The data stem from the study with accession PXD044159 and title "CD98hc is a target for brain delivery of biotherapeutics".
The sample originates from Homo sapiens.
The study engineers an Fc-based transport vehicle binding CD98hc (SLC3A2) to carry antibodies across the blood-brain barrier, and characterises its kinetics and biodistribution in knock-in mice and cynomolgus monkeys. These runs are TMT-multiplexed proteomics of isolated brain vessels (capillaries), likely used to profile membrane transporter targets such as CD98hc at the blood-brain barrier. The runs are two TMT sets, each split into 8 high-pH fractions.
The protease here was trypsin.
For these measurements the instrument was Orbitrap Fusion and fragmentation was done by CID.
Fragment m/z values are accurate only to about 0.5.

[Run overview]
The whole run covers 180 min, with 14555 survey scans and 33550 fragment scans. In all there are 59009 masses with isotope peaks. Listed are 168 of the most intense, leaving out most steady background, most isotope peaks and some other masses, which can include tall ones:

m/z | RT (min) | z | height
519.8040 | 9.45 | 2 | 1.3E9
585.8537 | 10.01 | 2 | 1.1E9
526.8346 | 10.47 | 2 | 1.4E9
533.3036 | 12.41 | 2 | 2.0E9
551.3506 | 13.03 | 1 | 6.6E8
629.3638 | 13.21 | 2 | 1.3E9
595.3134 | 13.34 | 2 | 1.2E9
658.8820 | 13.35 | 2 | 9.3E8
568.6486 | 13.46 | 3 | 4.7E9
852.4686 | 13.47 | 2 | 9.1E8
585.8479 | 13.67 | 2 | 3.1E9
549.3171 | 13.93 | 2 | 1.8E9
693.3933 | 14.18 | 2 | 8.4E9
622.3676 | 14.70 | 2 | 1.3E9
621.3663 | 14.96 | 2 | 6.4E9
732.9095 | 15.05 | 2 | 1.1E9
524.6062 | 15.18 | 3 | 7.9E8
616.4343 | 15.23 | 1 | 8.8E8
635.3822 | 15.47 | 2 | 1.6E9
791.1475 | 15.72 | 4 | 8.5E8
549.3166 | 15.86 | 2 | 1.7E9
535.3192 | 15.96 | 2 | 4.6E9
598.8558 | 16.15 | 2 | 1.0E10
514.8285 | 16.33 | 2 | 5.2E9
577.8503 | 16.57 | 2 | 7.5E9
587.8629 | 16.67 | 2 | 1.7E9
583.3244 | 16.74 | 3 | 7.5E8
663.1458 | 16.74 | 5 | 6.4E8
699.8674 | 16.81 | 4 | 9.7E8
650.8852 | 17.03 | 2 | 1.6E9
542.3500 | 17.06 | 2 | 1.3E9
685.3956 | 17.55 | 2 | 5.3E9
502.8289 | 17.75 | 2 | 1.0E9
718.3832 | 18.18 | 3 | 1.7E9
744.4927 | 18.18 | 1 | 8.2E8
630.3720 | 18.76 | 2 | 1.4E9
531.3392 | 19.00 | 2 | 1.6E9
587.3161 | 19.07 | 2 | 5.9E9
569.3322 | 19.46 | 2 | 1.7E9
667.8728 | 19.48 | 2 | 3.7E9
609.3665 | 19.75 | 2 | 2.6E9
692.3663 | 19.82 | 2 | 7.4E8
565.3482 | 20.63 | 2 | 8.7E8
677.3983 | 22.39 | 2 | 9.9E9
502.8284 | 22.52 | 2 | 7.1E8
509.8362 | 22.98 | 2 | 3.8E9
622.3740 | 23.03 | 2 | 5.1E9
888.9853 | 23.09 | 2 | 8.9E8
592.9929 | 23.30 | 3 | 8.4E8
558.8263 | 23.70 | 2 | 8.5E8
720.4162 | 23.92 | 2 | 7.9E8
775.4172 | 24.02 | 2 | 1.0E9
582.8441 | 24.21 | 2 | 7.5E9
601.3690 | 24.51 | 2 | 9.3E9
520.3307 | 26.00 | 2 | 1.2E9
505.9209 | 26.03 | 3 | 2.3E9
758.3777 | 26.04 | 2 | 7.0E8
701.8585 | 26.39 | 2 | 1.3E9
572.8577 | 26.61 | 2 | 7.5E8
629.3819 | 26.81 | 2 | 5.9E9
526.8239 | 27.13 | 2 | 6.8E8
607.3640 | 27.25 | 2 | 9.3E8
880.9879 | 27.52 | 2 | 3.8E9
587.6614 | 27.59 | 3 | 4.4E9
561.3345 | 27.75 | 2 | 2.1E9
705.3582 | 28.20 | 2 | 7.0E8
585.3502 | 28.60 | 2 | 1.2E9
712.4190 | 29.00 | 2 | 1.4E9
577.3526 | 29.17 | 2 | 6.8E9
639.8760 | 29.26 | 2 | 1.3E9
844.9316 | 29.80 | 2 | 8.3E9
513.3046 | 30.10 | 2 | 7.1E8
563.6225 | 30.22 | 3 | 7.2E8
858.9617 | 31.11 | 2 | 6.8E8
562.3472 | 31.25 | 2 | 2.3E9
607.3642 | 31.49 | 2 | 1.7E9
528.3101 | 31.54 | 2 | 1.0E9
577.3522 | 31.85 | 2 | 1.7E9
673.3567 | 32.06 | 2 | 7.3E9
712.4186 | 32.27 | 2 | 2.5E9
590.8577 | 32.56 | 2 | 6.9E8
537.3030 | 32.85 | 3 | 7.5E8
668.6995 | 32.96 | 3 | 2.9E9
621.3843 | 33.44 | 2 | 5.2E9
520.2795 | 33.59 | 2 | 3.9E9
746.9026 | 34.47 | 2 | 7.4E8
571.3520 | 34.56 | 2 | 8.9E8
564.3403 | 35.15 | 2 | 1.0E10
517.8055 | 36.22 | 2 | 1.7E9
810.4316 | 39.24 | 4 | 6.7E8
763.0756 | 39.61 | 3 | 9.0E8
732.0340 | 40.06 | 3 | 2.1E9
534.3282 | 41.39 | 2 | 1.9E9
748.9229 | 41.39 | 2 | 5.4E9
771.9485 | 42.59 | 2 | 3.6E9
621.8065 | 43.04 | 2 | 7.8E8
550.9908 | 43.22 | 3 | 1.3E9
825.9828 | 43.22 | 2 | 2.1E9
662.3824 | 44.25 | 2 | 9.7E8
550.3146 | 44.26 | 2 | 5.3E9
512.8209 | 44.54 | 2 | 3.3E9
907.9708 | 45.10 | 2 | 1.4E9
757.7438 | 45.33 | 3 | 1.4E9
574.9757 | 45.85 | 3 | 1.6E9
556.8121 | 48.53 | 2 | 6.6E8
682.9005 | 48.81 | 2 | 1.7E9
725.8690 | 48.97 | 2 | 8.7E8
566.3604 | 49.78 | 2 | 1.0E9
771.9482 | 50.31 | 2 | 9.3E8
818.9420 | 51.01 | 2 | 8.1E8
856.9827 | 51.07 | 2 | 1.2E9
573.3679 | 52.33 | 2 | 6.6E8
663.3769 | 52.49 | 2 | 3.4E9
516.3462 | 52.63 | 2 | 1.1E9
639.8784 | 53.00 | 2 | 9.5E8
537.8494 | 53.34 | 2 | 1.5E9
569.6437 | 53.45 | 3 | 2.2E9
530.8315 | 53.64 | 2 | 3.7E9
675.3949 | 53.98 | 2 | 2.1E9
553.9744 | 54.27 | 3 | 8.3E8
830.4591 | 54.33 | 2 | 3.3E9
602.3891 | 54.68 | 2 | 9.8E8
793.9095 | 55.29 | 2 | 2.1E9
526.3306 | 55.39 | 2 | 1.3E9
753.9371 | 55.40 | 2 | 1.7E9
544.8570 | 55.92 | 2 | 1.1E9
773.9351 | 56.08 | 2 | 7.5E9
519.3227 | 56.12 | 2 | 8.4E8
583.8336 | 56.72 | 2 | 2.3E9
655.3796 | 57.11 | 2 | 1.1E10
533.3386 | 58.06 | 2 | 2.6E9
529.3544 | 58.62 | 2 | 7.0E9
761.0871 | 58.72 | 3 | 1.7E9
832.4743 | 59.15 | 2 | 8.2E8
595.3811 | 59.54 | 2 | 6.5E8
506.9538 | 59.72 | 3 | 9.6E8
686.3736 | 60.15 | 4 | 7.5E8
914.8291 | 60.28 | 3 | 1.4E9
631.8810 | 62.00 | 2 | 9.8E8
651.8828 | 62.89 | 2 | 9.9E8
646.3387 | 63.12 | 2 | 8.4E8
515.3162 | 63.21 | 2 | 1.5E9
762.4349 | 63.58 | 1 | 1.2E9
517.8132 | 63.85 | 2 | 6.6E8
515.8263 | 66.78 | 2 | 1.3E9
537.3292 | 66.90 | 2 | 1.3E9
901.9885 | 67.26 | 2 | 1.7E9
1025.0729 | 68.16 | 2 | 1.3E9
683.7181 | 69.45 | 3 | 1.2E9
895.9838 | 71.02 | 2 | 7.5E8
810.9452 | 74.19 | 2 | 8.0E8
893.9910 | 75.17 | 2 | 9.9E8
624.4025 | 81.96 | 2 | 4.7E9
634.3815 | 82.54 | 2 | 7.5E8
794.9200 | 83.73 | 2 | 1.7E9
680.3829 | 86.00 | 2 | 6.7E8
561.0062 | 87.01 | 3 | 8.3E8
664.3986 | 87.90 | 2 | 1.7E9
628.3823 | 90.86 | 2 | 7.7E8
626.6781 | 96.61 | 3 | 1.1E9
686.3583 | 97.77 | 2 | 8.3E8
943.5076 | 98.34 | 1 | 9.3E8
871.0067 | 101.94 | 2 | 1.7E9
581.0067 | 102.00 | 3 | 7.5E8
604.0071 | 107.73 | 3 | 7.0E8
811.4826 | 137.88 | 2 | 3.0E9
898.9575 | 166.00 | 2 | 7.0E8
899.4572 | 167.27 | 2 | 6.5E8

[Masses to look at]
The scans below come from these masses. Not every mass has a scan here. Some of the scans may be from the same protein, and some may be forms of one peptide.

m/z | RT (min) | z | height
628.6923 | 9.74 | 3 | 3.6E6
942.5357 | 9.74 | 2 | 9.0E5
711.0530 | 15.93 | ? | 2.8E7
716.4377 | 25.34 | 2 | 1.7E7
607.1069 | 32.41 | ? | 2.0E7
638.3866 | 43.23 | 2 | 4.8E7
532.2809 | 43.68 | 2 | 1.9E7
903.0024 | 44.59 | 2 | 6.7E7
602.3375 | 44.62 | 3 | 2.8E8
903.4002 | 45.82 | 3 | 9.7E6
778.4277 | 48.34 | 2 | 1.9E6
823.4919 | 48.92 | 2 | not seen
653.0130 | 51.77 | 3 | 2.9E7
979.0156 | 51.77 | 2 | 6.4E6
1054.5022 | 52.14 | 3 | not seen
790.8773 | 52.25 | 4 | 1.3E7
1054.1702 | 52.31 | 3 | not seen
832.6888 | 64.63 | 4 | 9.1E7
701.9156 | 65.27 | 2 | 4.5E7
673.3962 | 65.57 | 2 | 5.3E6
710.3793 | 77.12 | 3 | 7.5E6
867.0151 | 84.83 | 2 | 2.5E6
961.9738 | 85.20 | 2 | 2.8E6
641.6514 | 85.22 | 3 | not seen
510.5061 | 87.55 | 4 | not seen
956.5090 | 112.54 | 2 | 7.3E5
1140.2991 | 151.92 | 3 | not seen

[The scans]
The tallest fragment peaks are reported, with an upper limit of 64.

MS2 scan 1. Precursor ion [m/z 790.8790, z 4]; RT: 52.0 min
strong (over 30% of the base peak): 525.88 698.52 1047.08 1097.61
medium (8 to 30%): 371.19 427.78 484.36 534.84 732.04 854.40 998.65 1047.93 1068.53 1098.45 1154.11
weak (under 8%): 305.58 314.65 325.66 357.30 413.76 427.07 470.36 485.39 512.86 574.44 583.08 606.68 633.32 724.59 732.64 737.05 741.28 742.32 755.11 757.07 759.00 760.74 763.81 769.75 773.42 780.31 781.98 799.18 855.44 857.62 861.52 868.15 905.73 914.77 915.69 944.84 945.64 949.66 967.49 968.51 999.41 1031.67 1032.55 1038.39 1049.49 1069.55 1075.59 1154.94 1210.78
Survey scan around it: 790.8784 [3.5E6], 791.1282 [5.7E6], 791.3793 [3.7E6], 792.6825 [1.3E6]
Call: [+229.1629]-HTC[+57.0215]ILITPPANPC[+57.0215]EDGSHTC[+57.0215]APAGQAR
Certainty: fairly confident
Source protein: Nidogen-2 (NID2, Q14112)
Annotation:
998.65,y(19)^2
698.52,y(20)^3
1097.61,y(21)^2
732.04,y(21)^3
1154.11,y(22)^2
314.65,b(3)^2
741.28,b(4)
371.19,b(4)^2
854.40,b(5)
427.78,b(5)^2
967.49,b(6)
484.36,b(6)^2
525.88,b(7)-H2O^2
534.84,b(7)^2 or y(10)^2
1047.08,y(20)^2 or b(17)^2
1068.53,b(7) or y(10)
742.32,b(4)+i
855.44,b(5)+i
968.51,b(6)+i

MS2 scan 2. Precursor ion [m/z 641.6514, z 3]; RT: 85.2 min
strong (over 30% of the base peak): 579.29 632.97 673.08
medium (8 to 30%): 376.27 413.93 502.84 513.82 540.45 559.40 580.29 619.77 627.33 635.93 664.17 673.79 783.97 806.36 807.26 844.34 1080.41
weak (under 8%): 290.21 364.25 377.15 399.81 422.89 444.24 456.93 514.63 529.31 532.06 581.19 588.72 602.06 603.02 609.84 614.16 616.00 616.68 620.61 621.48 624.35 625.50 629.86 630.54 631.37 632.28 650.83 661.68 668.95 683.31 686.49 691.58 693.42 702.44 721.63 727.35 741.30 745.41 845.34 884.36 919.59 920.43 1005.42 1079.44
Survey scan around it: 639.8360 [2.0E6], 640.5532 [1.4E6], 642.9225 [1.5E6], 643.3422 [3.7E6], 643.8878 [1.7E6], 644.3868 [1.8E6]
Call: [+229.1629]-C[+57.0215]GPNSVC[+57.0215]INLPGSYR
Certainty: fairly confident
Source protein: Nidogen-2 (NID2, Q14112)
Annotation:
579.29,y(5)
806.36,y(7)
919.59,y(8)
1079.44,y(9)
540.45,y(9)^2
632.97,y(11)^2
745.41,b(5)
844.34,b(6)
502.84,b(7)^2
559.40,b(8)^2
673.08,b(10)^2
727.35,b(5)-H2O
664.17,b(10)-H2O^2 or b(10)-NH3^2
635.93,prec-H2O^3
580.29,y(5)+i
845.34,b(6)+i
920.43,y(8)+i

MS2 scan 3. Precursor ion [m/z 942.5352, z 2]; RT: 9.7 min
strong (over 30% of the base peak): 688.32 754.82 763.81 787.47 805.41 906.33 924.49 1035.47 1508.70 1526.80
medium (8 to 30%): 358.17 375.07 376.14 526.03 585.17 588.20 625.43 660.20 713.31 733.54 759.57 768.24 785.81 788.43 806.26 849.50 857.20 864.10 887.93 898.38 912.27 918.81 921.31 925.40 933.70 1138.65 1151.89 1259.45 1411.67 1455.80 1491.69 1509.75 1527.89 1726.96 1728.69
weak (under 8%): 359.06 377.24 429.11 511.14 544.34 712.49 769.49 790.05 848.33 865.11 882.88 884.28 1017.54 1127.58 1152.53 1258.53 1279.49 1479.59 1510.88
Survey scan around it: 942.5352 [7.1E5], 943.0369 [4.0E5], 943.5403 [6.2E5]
Call: [+229.1629]-QPAVSHPGHRPDK[+229.1629]
Certainty: confident
Source protein: Tight junction protein 1 (TJP1, Q07157)
Annotation:
376.14,y(1)
588.20,y(3)
1035.47,y(7)
1259.45,y(9)
1526.80,y(12)
763.81,y(12)^2
358.17,b(1)
526.03,b(3)
625.43,b(4)
712.49,b(5)
849.50,b(6)
1508.70,b(12)
1017.54,y(7)-H2O
1411.67,y(11)-H2O
1279.49,b(10)-NH3
1491.69,b(12)-NH3
754.82,b(12)^2 or y(12)-H2O^2
933.70,prec-H2O^2
377.24,y(1)+i
1509.75,b(12)+i
1527.89,y(12)+i

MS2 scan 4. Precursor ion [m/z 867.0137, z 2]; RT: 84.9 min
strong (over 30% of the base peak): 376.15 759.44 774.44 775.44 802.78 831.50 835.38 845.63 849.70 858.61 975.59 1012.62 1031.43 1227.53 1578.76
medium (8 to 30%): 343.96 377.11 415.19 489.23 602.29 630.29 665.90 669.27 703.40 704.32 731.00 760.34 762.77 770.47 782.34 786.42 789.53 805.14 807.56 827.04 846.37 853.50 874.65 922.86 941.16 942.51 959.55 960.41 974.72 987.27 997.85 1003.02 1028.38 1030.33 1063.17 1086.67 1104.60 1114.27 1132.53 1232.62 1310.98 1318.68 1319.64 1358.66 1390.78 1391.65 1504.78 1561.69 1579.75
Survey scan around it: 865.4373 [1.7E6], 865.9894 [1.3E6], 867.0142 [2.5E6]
Call: [+229.1629]-NASQETVATILK[+229.1629]
Certainty: confident
Source protein: InaD-like protein (PATJ, Q8NI35)
Annotation:
376.15,y(1)
489.23,y(2)
703.40,y(4)
774.44,y(5)
1318.68,y(10)
415.19,b(2)
630.29,b(4)
759.44,b(5)
959.55,b(7)
1030.33,b(8)
1227.53,b(10)-NH3
602.29,y(3) or a(4)
377.11,y(1)+i
760.34,b(5)+i
775.44,y(5)+i
960.41,b(7)+i

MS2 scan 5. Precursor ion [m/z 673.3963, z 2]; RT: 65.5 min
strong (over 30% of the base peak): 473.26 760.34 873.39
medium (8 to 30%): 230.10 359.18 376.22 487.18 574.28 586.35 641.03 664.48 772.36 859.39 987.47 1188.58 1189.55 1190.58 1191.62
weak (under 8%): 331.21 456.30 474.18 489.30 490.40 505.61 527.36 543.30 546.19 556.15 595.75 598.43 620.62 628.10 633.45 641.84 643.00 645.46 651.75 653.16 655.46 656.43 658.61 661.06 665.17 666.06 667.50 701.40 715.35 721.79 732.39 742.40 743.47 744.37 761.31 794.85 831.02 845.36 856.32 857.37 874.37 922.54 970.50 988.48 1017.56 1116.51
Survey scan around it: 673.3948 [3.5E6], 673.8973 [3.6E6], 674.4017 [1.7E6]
Call: [+229.1629]-EQSWIPK[+229.1629]
Certainty: confident
Source protein: Transient receptor potential cation channel subfamily M member 4 (TRPM4, Q8TD43)
Annotation:
376.22,y(1)
473.26,y(2)
586.35,y(3)
772.36,y(4)
859.39,y(5)
987.47,y(6)
359.18,b(1)
487.18,b(2)
574.28,b(3)
760.34,b(4)
873.39,b(5)
456.30,y(2)-NH3
556.15,b(3)-H2O
742.40,b(4)-H2O
856.32,b(5)-NH3
331.21,a(1)
546.19,a(3)
845.36,a(5)
664.48,prec-H2O^2
474.18,y(2)+i
743.47,b(4)-H2O+i
761.31,b(4)+i
874.37,b(5)+i
988.48,y(6)+i

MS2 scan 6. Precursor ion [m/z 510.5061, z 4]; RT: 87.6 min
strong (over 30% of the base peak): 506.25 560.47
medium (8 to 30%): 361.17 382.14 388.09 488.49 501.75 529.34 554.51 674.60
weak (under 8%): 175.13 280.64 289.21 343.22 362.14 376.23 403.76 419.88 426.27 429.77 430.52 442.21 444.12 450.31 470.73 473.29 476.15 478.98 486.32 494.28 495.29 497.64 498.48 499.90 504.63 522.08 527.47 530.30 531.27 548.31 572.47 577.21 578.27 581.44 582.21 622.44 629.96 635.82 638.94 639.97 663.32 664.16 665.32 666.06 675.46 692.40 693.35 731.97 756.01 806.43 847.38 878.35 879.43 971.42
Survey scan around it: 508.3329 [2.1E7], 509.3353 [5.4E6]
Call: [+229.1629]-IVSYADHFYHTDWR
Certainty: confident
Source protein: Nidogen-2 (NID2, Q14112)
Annotation:
361.17,y(2)
476.15,y(3)
577.21,y(4)
581.44,y(8)^2
388.09,y(8)^3
638.94,y(9)^2
674.60,y(10)^2
756.01,y(11)^2
343.22,b(1)
442.21,b(2)
529.34,b(3)
692.40,b(4)
663.32,b(9)^2
731.97,b(10)^2
488.49,b(10)^3
560.47,b(12)^3
665.32,y(10)-H2O^2
554.51,b(12)-H2O^3
506.25,prec-H2O^4
362.14,y(2)+i
530.30,b(3)+i
693.35,b(4)+i

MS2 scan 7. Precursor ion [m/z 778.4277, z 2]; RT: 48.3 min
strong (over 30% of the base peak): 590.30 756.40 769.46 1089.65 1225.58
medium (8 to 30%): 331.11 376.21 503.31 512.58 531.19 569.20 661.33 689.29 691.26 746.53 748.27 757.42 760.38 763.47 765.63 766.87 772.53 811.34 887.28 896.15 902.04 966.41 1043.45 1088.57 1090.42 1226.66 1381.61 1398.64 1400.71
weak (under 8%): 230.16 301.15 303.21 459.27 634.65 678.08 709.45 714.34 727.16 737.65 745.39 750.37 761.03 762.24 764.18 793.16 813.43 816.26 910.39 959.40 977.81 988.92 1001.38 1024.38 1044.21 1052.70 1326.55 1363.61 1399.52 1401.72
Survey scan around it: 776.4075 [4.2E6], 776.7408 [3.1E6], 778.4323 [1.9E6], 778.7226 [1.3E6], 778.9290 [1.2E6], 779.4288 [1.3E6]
Call: [+229.1629]-TPSTEAAHIMLR
Certainty: confident
Source protein: Tight junction protein 1 (TJP1, Q07157)
Annotation:
811.34,y(7)
1225.58,y(11)
331.11,b(1)
745.39,b(5)
816.26,b(6)
887.28,b(7)
569.20,b(9)^2
1381.61,b(11)
691.26,b(11)^2
727.16,b(5)-H2O
1363.61,b(11)-H2O
303.21,a(1)
769.46,prec-H2O^2
1226.66,y(11)+i

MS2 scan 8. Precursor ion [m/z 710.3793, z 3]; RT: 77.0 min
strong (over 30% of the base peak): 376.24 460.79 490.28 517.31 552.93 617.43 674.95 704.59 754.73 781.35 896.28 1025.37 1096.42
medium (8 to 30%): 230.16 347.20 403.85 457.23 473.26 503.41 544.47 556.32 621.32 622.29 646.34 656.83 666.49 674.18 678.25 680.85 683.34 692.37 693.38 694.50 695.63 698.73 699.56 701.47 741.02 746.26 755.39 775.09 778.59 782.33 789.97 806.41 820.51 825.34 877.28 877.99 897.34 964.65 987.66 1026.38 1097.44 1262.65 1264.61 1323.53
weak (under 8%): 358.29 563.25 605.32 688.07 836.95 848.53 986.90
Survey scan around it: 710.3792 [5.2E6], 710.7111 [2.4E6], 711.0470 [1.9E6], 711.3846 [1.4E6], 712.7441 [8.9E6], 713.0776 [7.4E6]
Call: [+229.1629]-QVVHLNLAEDC[+57.0215]MNK[+229.1629]
Certainty: confident
Source protein: Syntaxin-binding protein 3 (STXBP3, O00186)
Annotation:
376.24,y(1)
490.28,y(2)
621.32,y(3)
781.35,y(4)
896.28,y(5)
1025.37,y(6)
1096.42,y(7)
605.32,y(8)^2
1323.53,y(9)
836.95,y(12)^2
457.23,b(2)
556.32,b(3)
693.38,b(4)
347.20,b(4)^2
806.41,b(5)
403.85,b(5)^2
460.79,b(6)^2
517.31,b(7)^2
552.93,b(8)^2
617.43,b(9)^2
674.95,b(10)^2
754.73,b(11)^2
820.51,b(12)^2
473.26,y(2)-NH3
877.28,b(13)^2 or y(13)-H2O^2
704.59,prec-H2O^3
622.29,y(3)+i
694.50,b(4)+i
782.33,y(4)+i
897.34,y(5)+i
1026.38,y(6)+i
1097.44,y(7)+i

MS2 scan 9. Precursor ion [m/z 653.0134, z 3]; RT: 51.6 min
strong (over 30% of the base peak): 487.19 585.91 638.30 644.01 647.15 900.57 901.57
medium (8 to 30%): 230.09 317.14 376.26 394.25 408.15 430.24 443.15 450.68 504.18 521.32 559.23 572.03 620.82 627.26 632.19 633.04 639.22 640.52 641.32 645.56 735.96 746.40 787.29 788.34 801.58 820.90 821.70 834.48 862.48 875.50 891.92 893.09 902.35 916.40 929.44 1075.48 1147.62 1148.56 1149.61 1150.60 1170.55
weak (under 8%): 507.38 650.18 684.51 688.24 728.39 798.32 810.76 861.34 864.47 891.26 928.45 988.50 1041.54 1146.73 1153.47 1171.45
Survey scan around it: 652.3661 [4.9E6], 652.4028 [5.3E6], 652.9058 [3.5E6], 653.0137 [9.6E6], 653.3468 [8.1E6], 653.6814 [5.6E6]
Call: [+229.1629]-WRENLLEHYGGTPR
Certainty: confident
Source protein: Nidogen-2 (NID2, Q14112)
Annotation:
430.24,y(4)
487.19,y(5)
650.18,y(6)
787.29,y(7)
394.25,y(7)^2
916.40,y(8)
572.03,y(10)^2
408.15,b(4)^2
928.45,b(5)
1041.54,b(6)
521.32,b(6)^2
1170.55,b(7)
585.91,b(7)^2
735.96,b(9)^2
891.92,b(13)^2
632.19,y(6)-H2O
798.32,b(4)-NH3
1153.47,b(7)-NH3
834.48,b(12)-H2O^2
647.15,prec-H2O^3
788.34,y(7)+i
1171.45,b(7)+i

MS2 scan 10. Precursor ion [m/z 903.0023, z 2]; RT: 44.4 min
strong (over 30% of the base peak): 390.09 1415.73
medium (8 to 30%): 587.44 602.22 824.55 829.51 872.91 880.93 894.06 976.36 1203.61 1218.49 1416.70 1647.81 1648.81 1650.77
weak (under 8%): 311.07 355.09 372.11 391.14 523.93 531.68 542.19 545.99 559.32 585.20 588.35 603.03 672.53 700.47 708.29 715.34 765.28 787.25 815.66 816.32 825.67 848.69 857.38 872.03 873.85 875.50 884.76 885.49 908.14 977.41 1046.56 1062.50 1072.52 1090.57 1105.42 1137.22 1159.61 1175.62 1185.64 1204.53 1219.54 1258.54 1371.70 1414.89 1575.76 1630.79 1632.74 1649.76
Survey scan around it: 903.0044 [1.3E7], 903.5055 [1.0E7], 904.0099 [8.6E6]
Call: [+229.1629]-K[+229.1629]LEC[+57.0215]TLPDGTGR
Certainty: confident
Source protein: Nidogen-2 (NID2, Q14112)
Annotation:
390.09,y(4)
602.22,y(6)
715.34,y(7)
816.32,y(8)
976.36,y(9)
1105.42,y(10)
1218.49,y(11)
587.44,b(1)
700.47,b(2)
829.51,b(3)
1090.57,b(5)
1203.61,b(6)
1415.73,b(8)
708.29,b(8)^2
1630.79,b(11)
1072.52,b(5)-H2O
1185.64,b(6)-H2O
559.32,a(1)
1175.62,a(6)
894.06,prec-H2O^2
391.14,y(4)+i
588.35,b(1)+i
603.03,y(6)+i
977.41,y(9)+i
1204.53,b(6)+i
1219.54,y(11)+i
1416.70,b(8)+i

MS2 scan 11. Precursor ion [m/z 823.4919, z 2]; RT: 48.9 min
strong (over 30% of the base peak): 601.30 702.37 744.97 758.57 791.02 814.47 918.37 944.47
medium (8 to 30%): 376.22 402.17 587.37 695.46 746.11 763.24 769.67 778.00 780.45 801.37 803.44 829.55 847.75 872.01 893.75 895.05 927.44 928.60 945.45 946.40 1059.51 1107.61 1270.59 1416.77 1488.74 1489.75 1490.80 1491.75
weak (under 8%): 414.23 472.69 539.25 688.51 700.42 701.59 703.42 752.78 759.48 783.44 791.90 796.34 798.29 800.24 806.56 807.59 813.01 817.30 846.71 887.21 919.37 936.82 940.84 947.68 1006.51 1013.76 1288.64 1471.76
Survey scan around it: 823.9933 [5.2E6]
Call: [+229.1629]-K[+229.1629]LEDYYK[+229.1629]
Certainty: confident
Source protein: Syntaxin-binding protein 3 (STXBP3, O00186)
Annotation:
376.22,y(1)
539.25,y(2)
702.37,y(3)
817.30,y(4)
946.40,y(5)
1059.51,y(6)
587.37,b(1)
700.42,b(2)
829.55,b(3)
944.47,b(4)
1107.61,b(5)
1270.59,b(6)
927.44,b(4)-NH3
801.37,a(3)
814.47,prec-H2O^2
703.42,y(3)+i
945.45,b(4)+i

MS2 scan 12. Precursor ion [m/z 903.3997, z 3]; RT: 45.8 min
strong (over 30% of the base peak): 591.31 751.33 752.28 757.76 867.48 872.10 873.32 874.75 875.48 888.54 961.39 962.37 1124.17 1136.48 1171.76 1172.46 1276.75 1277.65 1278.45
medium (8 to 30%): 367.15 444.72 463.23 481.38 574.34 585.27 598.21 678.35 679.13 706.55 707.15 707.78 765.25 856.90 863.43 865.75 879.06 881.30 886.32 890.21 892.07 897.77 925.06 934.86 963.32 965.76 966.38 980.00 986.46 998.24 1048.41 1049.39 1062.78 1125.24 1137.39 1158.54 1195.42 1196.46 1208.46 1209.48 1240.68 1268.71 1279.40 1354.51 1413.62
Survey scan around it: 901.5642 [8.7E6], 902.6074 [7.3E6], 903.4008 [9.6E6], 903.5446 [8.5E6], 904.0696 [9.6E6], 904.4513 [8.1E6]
Call: [+229.1629]-HAFC[+57.0215]TDYATGFC[+57.0215]C[+57.0215]HC[+57.0215]QSK[+229.1629]
Certainty: confident
Source protein: Nidogen-2 (NID2, Q14112)
Annotation:
463.23,y(2)
591.31,y(3)
751.33,y(4)
888.54,y(5)
444.72,y(5)^2
1048.41,y(6)
1208.46,y(7)
678.35,y(8)^2
874.75,y(12)^2
1062.78,y(15)^2
1171.76,y(17)^2
367.15,b(1)
585.27,b(3)
961.39,b(6)
481.38,b(6)^2
1195.42,b(8)
598.21,b(8)^2
706.55,y(9)^2 or b(15)^3
757.76,y(10)^2 or y(16)^3
752.28,y(4)+i
962.37,b(6)+i
1209.48,y(7)+i

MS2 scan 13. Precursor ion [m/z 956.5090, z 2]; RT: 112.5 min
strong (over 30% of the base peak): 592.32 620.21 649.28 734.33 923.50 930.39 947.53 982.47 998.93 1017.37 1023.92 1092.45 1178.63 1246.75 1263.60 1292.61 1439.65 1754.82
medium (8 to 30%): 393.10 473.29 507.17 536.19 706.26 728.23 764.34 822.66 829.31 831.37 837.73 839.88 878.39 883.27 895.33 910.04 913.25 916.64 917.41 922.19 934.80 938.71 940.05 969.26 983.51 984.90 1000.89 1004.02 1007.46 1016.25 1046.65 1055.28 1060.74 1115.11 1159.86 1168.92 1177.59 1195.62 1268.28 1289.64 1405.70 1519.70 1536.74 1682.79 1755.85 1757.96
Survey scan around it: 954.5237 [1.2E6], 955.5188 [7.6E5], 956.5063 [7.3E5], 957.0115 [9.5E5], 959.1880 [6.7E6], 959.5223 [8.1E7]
Call: [+229.1629]-YNINPVSMDIC[+57.0215]K[+229.1629]
Certainty: confident
Source protein: Alpha-aminoadipic semialdehyde synthase, mitochondrial (AASS, Q9UDR5)
Annotation:
536.19,y(2)
649.28,y(3)
764.34,y(4)
895.33,y(5)
982.47,y(6)
1178.63,y(8)
1292.61,y(9)
1405.70,y(10)
1519.70,y(11)
393.10,b(1)
507.17,b(2)
620.21,b(3)
734.33,b(4)
831.37,b(5)
930.39,b(6)
1017.37,b(7)
1263.60,b(9)
1536.74,b(11)
878.39,y(5)-NH3
592.32,a(3)
706.26,a(4)
947.53,prec-H2O^2
983.51,y(6)+i

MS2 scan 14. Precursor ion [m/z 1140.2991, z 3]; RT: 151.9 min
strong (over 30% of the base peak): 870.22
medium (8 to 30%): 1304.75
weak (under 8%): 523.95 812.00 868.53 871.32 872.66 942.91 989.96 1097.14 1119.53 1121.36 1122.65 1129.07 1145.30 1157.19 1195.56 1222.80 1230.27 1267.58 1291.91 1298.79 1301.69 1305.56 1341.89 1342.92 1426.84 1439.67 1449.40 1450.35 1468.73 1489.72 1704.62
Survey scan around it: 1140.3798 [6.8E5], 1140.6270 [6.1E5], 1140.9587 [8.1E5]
Call: no peptide assigned

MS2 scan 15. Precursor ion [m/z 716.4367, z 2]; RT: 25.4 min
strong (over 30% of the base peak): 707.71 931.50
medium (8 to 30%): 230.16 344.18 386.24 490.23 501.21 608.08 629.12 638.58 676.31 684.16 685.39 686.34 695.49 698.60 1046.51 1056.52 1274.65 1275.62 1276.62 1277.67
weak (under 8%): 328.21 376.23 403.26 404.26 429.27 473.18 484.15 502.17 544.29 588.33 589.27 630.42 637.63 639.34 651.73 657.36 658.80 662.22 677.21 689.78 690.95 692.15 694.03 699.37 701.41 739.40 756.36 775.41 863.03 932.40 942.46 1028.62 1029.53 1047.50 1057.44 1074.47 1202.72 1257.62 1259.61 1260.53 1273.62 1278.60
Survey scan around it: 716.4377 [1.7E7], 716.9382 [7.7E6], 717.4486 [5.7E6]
Call: [+229.1629]-RDGVVSVNK[+229.1629]
Certainty: confident
Source protein: Nidogen-2 (NID2, Q14112)
Annotation:
376.23,y(1)
490.23,y(2)
589.27,y(3)
676.31,y(4)
775.41,y(5)
931.50,y(7)
1046.51,y(8)
386.24,b(1)
501.21,b(2)
657.36,b(4)
756.36,b(5)
942.46,b(7)
1056.52,b(8)
484.15,b(2)-NH3
739.40,b(5)-NH3
707.71,prec-H2O^2
502.17,b(2)+i
677.21,y(4)+i
932.40,y(7)+i
1047.50,y(8)+i
1057.44,b(8)+i

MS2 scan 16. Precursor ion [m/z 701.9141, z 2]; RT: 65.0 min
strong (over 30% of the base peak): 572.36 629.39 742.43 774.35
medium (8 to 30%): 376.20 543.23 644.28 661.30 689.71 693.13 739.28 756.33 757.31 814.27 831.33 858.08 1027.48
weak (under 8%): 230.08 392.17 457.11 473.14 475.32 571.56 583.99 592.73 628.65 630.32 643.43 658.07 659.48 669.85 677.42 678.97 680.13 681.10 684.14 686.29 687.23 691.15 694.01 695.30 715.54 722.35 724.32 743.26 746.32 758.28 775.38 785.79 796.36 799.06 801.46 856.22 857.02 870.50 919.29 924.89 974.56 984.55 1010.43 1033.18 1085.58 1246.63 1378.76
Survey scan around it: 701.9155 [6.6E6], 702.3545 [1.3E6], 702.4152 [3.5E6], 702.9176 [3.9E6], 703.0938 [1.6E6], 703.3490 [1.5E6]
Call: FAVTNQIGPVK[+229.1629]
Certainty: confident
Source protein: Nidogen-2 (NID2, Q14112)
Annotation:
376.20,y(1)
475.32,y(2)
572.36,y(3)
629.39,y(4)
742.43,y(5)
870.50,y(6)
984.55,y(7)
1085.58,y(8)
543.23,y(8)^2
661.30,b(6)
774.35,b(7)
831.33,b(8)
1027.48,b(10)
644.28,b(6)-NH3
756.33,b(7)-H2O
757.31,b(7)-NH3
814.27,b(8)-NH3
1010.43,b(10)-NH3
746.32,a(7)
693.13,prec-H2O^2
630.32,y(4)+i
743.26,y(5)+i
758.28,b(7)-NH3+i
775.38,b(7)+i

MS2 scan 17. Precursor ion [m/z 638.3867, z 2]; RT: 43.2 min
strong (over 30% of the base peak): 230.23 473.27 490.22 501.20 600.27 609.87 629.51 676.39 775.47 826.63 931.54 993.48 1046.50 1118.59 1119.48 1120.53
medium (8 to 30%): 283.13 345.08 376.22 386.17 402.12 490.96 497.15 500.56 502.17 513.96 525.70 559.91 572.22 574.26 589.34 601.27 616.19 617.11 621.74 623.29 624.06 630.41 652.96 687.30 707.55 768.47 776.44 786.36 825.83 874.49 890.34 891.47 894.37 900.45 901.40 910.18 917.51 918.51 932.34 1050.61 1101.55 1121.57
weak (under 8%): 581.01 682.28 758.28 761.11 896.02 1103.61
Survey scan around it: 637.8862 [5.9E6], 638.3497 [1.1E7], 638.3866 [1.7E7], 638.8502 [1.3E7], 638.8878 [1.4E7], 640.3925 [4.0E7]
Compared with scan 15, the neutral mass is about 156.10 Da lighter. The peaks in common include that scan's y(1), y(2), y(3), y(4), y(5) and y(7). Moved by the same mass: scan 15's b(2) to 345.08 (b(1) here), b(4) to 501.20 (b(3) here), b(5) to 600.27 (b(4) here), b(7) to 786.36 (b(6) here), b(8) to 900.45 (b(7) here).
Call: [+229.1629]-DGVVSVNK[+229.1629]
Certainty: confident
Source protein: Nidogen-2 (NID2, Q14112)
Annotation:
376.22,y(1)
490.22,y(2)
589.34,y(3)
676.39,y(4)
775.47,y(5)
874.49,y(6)
931.54,y(7)
345.08,b(1)
402.12,b(2)
501.20,b(3)
600.27,b(4)
687.30,b(5)
786.36,b(6)
900.45,b(7)
473.27,a(3)
629.51,prec-H2O^2
502.17,b(3)+i
601.27,b(4)+i
776.44,y(5)+i
901.40,b(7)+i
932.34,y(7)+i

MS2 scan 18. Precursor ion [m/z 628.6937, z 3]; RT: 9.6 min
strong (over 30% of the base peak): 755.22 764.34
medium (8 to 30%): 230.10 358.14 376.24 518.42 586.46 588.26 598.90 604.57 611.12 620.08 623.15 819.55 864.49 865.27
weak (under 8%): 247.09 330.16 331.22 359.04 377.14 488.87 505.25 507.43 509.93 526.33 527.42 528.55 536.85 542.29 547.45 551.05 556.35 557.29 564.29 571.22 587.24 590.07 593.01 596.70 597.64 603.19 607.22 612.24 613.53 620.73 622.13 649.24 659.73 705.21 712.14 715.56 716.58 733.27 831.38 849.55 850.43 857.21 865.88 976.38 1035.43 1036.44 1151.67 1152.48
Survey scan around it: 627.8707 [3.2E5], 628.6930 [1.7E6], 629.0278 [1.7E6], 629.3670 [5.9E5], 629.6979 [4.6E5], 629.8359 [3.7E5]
Same neutral mass as scan 3, at another charge and at about the same time. Recurring here: that scan's b(1), b(3), b(6), y(1), y(3) and y(7).
Call: [+229.1629]-QPAVSHPGHRPDK[+229.1629]
Certainty: fairly confident
Source protein: Tight junction protein 1 (TJP1, Q07157)
Annotation:
376.24,y(1)
588.26,y(3)
1035.43,y(7)
518.42,y(7)^2
715.56,y(11)^2
764.34,y(12)^2
358.14,b(1)
526.33,b(3)
849.55,b(6)
755.22,b(12)^2
864.49,y(5)-NH3
330.16,a(1)
359.04,b(1)+i
377.14,y(1)+i
850.43,b(6)+i

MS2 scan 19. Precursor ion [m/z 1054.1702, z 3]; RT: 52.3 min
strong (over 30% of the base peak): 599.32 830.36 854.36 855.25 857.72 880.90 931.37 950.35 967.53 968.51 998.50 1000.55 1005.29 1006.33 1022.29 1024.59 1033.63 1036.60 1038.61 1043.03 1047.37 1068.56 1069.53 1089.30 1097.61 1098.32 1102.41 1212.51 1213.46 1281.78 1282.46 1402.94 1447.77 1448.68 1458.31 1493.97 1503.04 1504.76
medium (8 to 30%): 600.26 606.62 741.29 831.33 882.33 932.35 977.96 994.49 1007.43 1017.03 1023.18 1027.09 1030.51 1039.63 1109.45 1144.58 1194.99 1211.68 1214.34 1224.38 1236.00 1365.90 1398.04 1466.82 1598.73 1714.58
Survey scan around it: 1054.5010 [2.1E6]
Same neutral mass as scan 1, at another charge and at about the same time. The peaks in common include scan 1's b(4), b(5), b(6), y(19)^2 and y(21)^2.
Call: [+229.1629]-HTC[+57.0215]ILITPPANPC[+57.0215]EDGSHTC[+57.0215]APAGQAR
Certainty: confident
Source protein: Nidogen-2 (NID2, Q14112)
Annotation:
599.32,y(6)
830.36,y(8)
931.37,y(9)
1212.51,y(12)
857.72,y(16)^2
950.35,y(18)^2
998.50,y(19)^2
1097.61,y(21)^2
1398.04,y(26)^2
741.29,b(4)
854.36,b(5)
967.53,b(6)
1447.77,b(11)
1281.78,b(21)^2
1365.90,b(23)^2
1458.31,b(25)^2
1493.97,b(26)^2
994.49,b(16)-H2O^2
1047.37,y(20)^2 or b(17)^2
1068.56,b(7) or y(10)
855.25,b(5)+i
932.35,y(9)+i
968.51,b(6)+i
1213.46,y(12)+i

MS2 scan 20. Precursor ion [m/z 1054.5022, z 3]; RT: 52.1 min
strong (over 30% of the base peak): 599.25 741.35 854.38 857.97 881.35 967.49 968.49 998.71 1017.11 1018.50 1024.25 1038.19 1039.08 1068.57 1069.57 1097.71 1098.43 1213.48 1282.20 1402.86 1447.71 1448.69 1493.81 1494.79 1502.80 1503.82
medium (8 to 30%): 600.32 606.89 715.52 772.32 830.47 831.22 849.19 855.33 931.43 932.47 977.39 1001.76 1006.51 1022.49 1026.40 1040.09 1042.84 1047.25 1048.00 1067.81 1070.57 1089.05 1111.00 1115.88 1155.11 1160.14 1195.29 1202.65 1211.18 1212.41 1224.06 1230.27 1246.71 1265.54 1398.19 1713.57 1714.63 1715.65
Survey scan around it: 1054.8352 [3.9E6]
Call: [+229.1629]-HTC[+57.0215]ILITPPANPC[+57.0215]EDGSHTC[+57.0215]APAGQ[+0.9840]AR
Certainty: doubtful
Other possibilities: [+229.1629]-HTC[+57.0215]ILITPPANPC[+57.0215]EDGSHTC[+57.0215]APAGQAR as its M+1 isotope [doubtful]; [+229.1629]-HTC[+57.0215]ILITPPAN[+0.9840]PC[+57.0215]EDGSHTC[+57.0215]APAGQAR [doubtful]
Source protein: Nidogen-2 (NID2, Q14112), if the peptide is right
Annotation under the best match:
932.47,y(9)
1213.48,y(12)
1714.63,y(16)
857.97,y(16)^2
998.71,y(19)^2
1097.71,y(21)^2
1211.18,y(23)^2
1398.19,y(26)^2
741.35,b(4)
854.38,b(5)
967.49,b(6)
1068.57,b(7)
1447.71,b(11)
1115.88,b(18)^2
1089.05,y(21)-H2O^2
1047.25,b(17)^2 or y(20)^2
855.33,b(5)+i
968.49,b(6)+i
1069.57,b(7)+i
1448.69,b(11)+i
1715.65,y(16)+i

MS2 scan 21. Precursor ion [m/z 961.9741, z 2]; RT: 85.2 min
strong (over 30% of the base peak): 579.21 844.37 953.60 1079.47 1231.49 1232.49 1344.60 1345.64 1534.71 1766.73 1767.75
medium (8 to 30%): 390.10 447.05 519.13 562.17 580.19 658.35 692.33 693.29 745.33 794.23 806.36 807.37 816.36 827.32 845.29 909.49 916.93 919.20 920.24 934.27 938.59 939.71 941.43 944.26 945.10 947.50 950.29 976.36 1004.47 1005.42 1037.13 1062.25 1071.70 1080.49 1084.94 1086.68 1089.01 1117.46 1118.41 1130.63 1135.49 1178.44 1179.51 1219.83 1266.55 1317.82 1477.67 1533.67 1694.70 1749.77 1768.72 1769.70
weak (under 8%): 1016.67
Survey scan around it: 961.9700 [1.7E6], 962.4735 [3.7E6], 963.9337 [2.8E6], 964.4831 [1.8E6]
Same neutral mass as scan 2, in a different charge state and at about the same time. Recurring here: that scan's b(5), b(6), y(5), y(7) and y(9).
Call: [+229.1629]-C[+57.0215]GPNSVC[+57.0215]INLPGSYR
Certainty: confident
Source protein: Nidogen-2 (NID2, Q14112)
Annotation:
579.21,y(5)
692.33,y(6)
806.36,y(7)
1079.47,y(9)
1178.44,y(10)
1533.67,y(14)
390.10,b(1)
447.05,b(2)
658.35,b(4)
745.33,b(5)
844.37,b(6)
1004.47,b(7)
1117.46,b(8)
1231.49,b(9)
1344.60,b(10)
562.17,y(5)-NH3
827.32,b(6)-NH3
816.36,a(6)
976.36,a(7)
580.19,y(5)+i
693.29,y(6)+i
845.29,b(6)+i
1179.51,y(10)+i

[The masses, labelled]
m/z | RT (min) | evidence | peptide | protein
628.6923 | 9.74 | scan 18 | [+229.1629]-QPAVSHPGHRPDK[+229.1629] | TJP1
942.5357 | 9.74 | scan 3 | [+229.1629]-QPAVSHPGHRPDK[+229.1629] | TJP1
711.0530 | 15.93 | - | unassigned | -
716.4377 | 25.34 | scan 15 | [+229.1629]-RDGVVSVNK[+229.1629] | NID2
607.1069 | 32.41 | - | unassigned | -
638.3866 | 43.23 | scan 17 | [+229.1629]-DGVVSVNK[+229.1629] | NID2
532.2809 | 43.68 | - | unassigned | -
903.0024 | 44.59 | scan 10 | [+229.1629]-K[+229.1629]LEC[+57.0215]TLPDGTGR | NID2
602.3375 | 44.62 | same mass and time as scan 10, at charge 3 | [+229.1629]-K[+229.1629]LEC[+57.0215]TLPDGTGR | NID2
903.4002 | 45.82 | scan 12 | [+229.1629]-HAFC[+57.0215]TDYATGFC[+57.0215]C[+57.0215]HC[+57.0215]QSK[+229.1629] | NID2
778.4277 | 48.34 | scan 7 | [+229.1629]-TPSTEAAHIMLR | TJP1
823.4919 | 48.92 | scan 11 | [+229.1629]-K[+229.1629]LEDYYK[+229.1629] | STXBP3
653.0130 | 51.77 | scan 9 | [+229.1629]-WRENLLEHYGGTPR | NID2
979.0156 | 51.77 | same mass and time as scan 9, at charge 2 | [+229.1629]-WRENLLEHYGGTPR | NID2
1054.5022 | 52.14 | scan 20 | [+229.1629]-HTC[+57.0215]ILITPPANPC[+57.0215]EDGSHTC[+57.0215]APAGQ[+0.9840]AR (only a guess) | NID2, if the peptide is right
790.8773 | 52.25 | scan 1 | [+229.1629]-HTC[+57.0215]ILITPPANPC[+57.0215]EDGSHTC[+57.0215]APAGQAR | NID2
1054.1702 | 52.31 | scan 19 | [+229.1629]-HTC[+57.0215]ILITPPANPC[+57.0215]EDGSHTC[+57.0215]APAGQAR | NID2
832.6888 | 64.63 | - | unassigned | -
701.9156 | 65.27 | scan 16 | FAVTNQIGPVK[+229.1629] | NID2
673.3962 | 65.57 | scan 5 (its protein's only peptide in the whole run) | [+229.1629]-EQSWIPK[+229.1629] | TRPM4 (rests on one peptide)
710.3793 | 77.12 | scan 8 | [+229.1629]-QVVHLNLAEDC[+57.0215]MNK[+229.1629] | STXBP3
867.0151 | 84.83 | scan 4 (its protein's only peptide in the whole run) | [+229.1629]-NASQETVATILK[+229.1629] | PATJ (rests on one peptide)
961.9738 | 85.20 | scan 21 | [+229.1629]-C[+57.0215]GPNSVC[+57.0215]INLPGSYR | NID2
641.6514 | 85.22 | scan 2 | [+229.1629]-C[+57.0215]GPNSVC[+57.0215]INLPGSYR | NID2
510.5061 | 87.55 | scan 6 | [+229.1629]-IVSYADHFYHTDWR | NID2
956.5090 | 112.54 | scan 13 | [+229.1629]-YNINPVSMDIC[+57.0215]K[+229.1629] | AASS
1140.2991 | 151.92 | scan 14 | unassigned | -

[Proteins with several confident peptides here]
- Scans 1, 2, 6, 9, 10, 12, 15, 16, 17, 19 and 21: 9 peptides of Nidogen-2 (NID2, Q14112). These scans cover residues 498-515, 742-752, 812-826, 840-866, 1022-1035, 1297-1308 and 1321-1343 of its 1375 residues. Scan 20 may belong here too.
- Scans 3, 7 and 18: 2 peptides of Tight junction protein 1 (TJP1, Q07157). These scans cover residues 976-987 and 1021-1033 of its 1748 residues.
- Scans 8 and 11: 2 peptides of Syntaxin-binding protein 3 (STXBP3, O00186). These scans cover residues 214-220 and 344-357 of its 592 residues.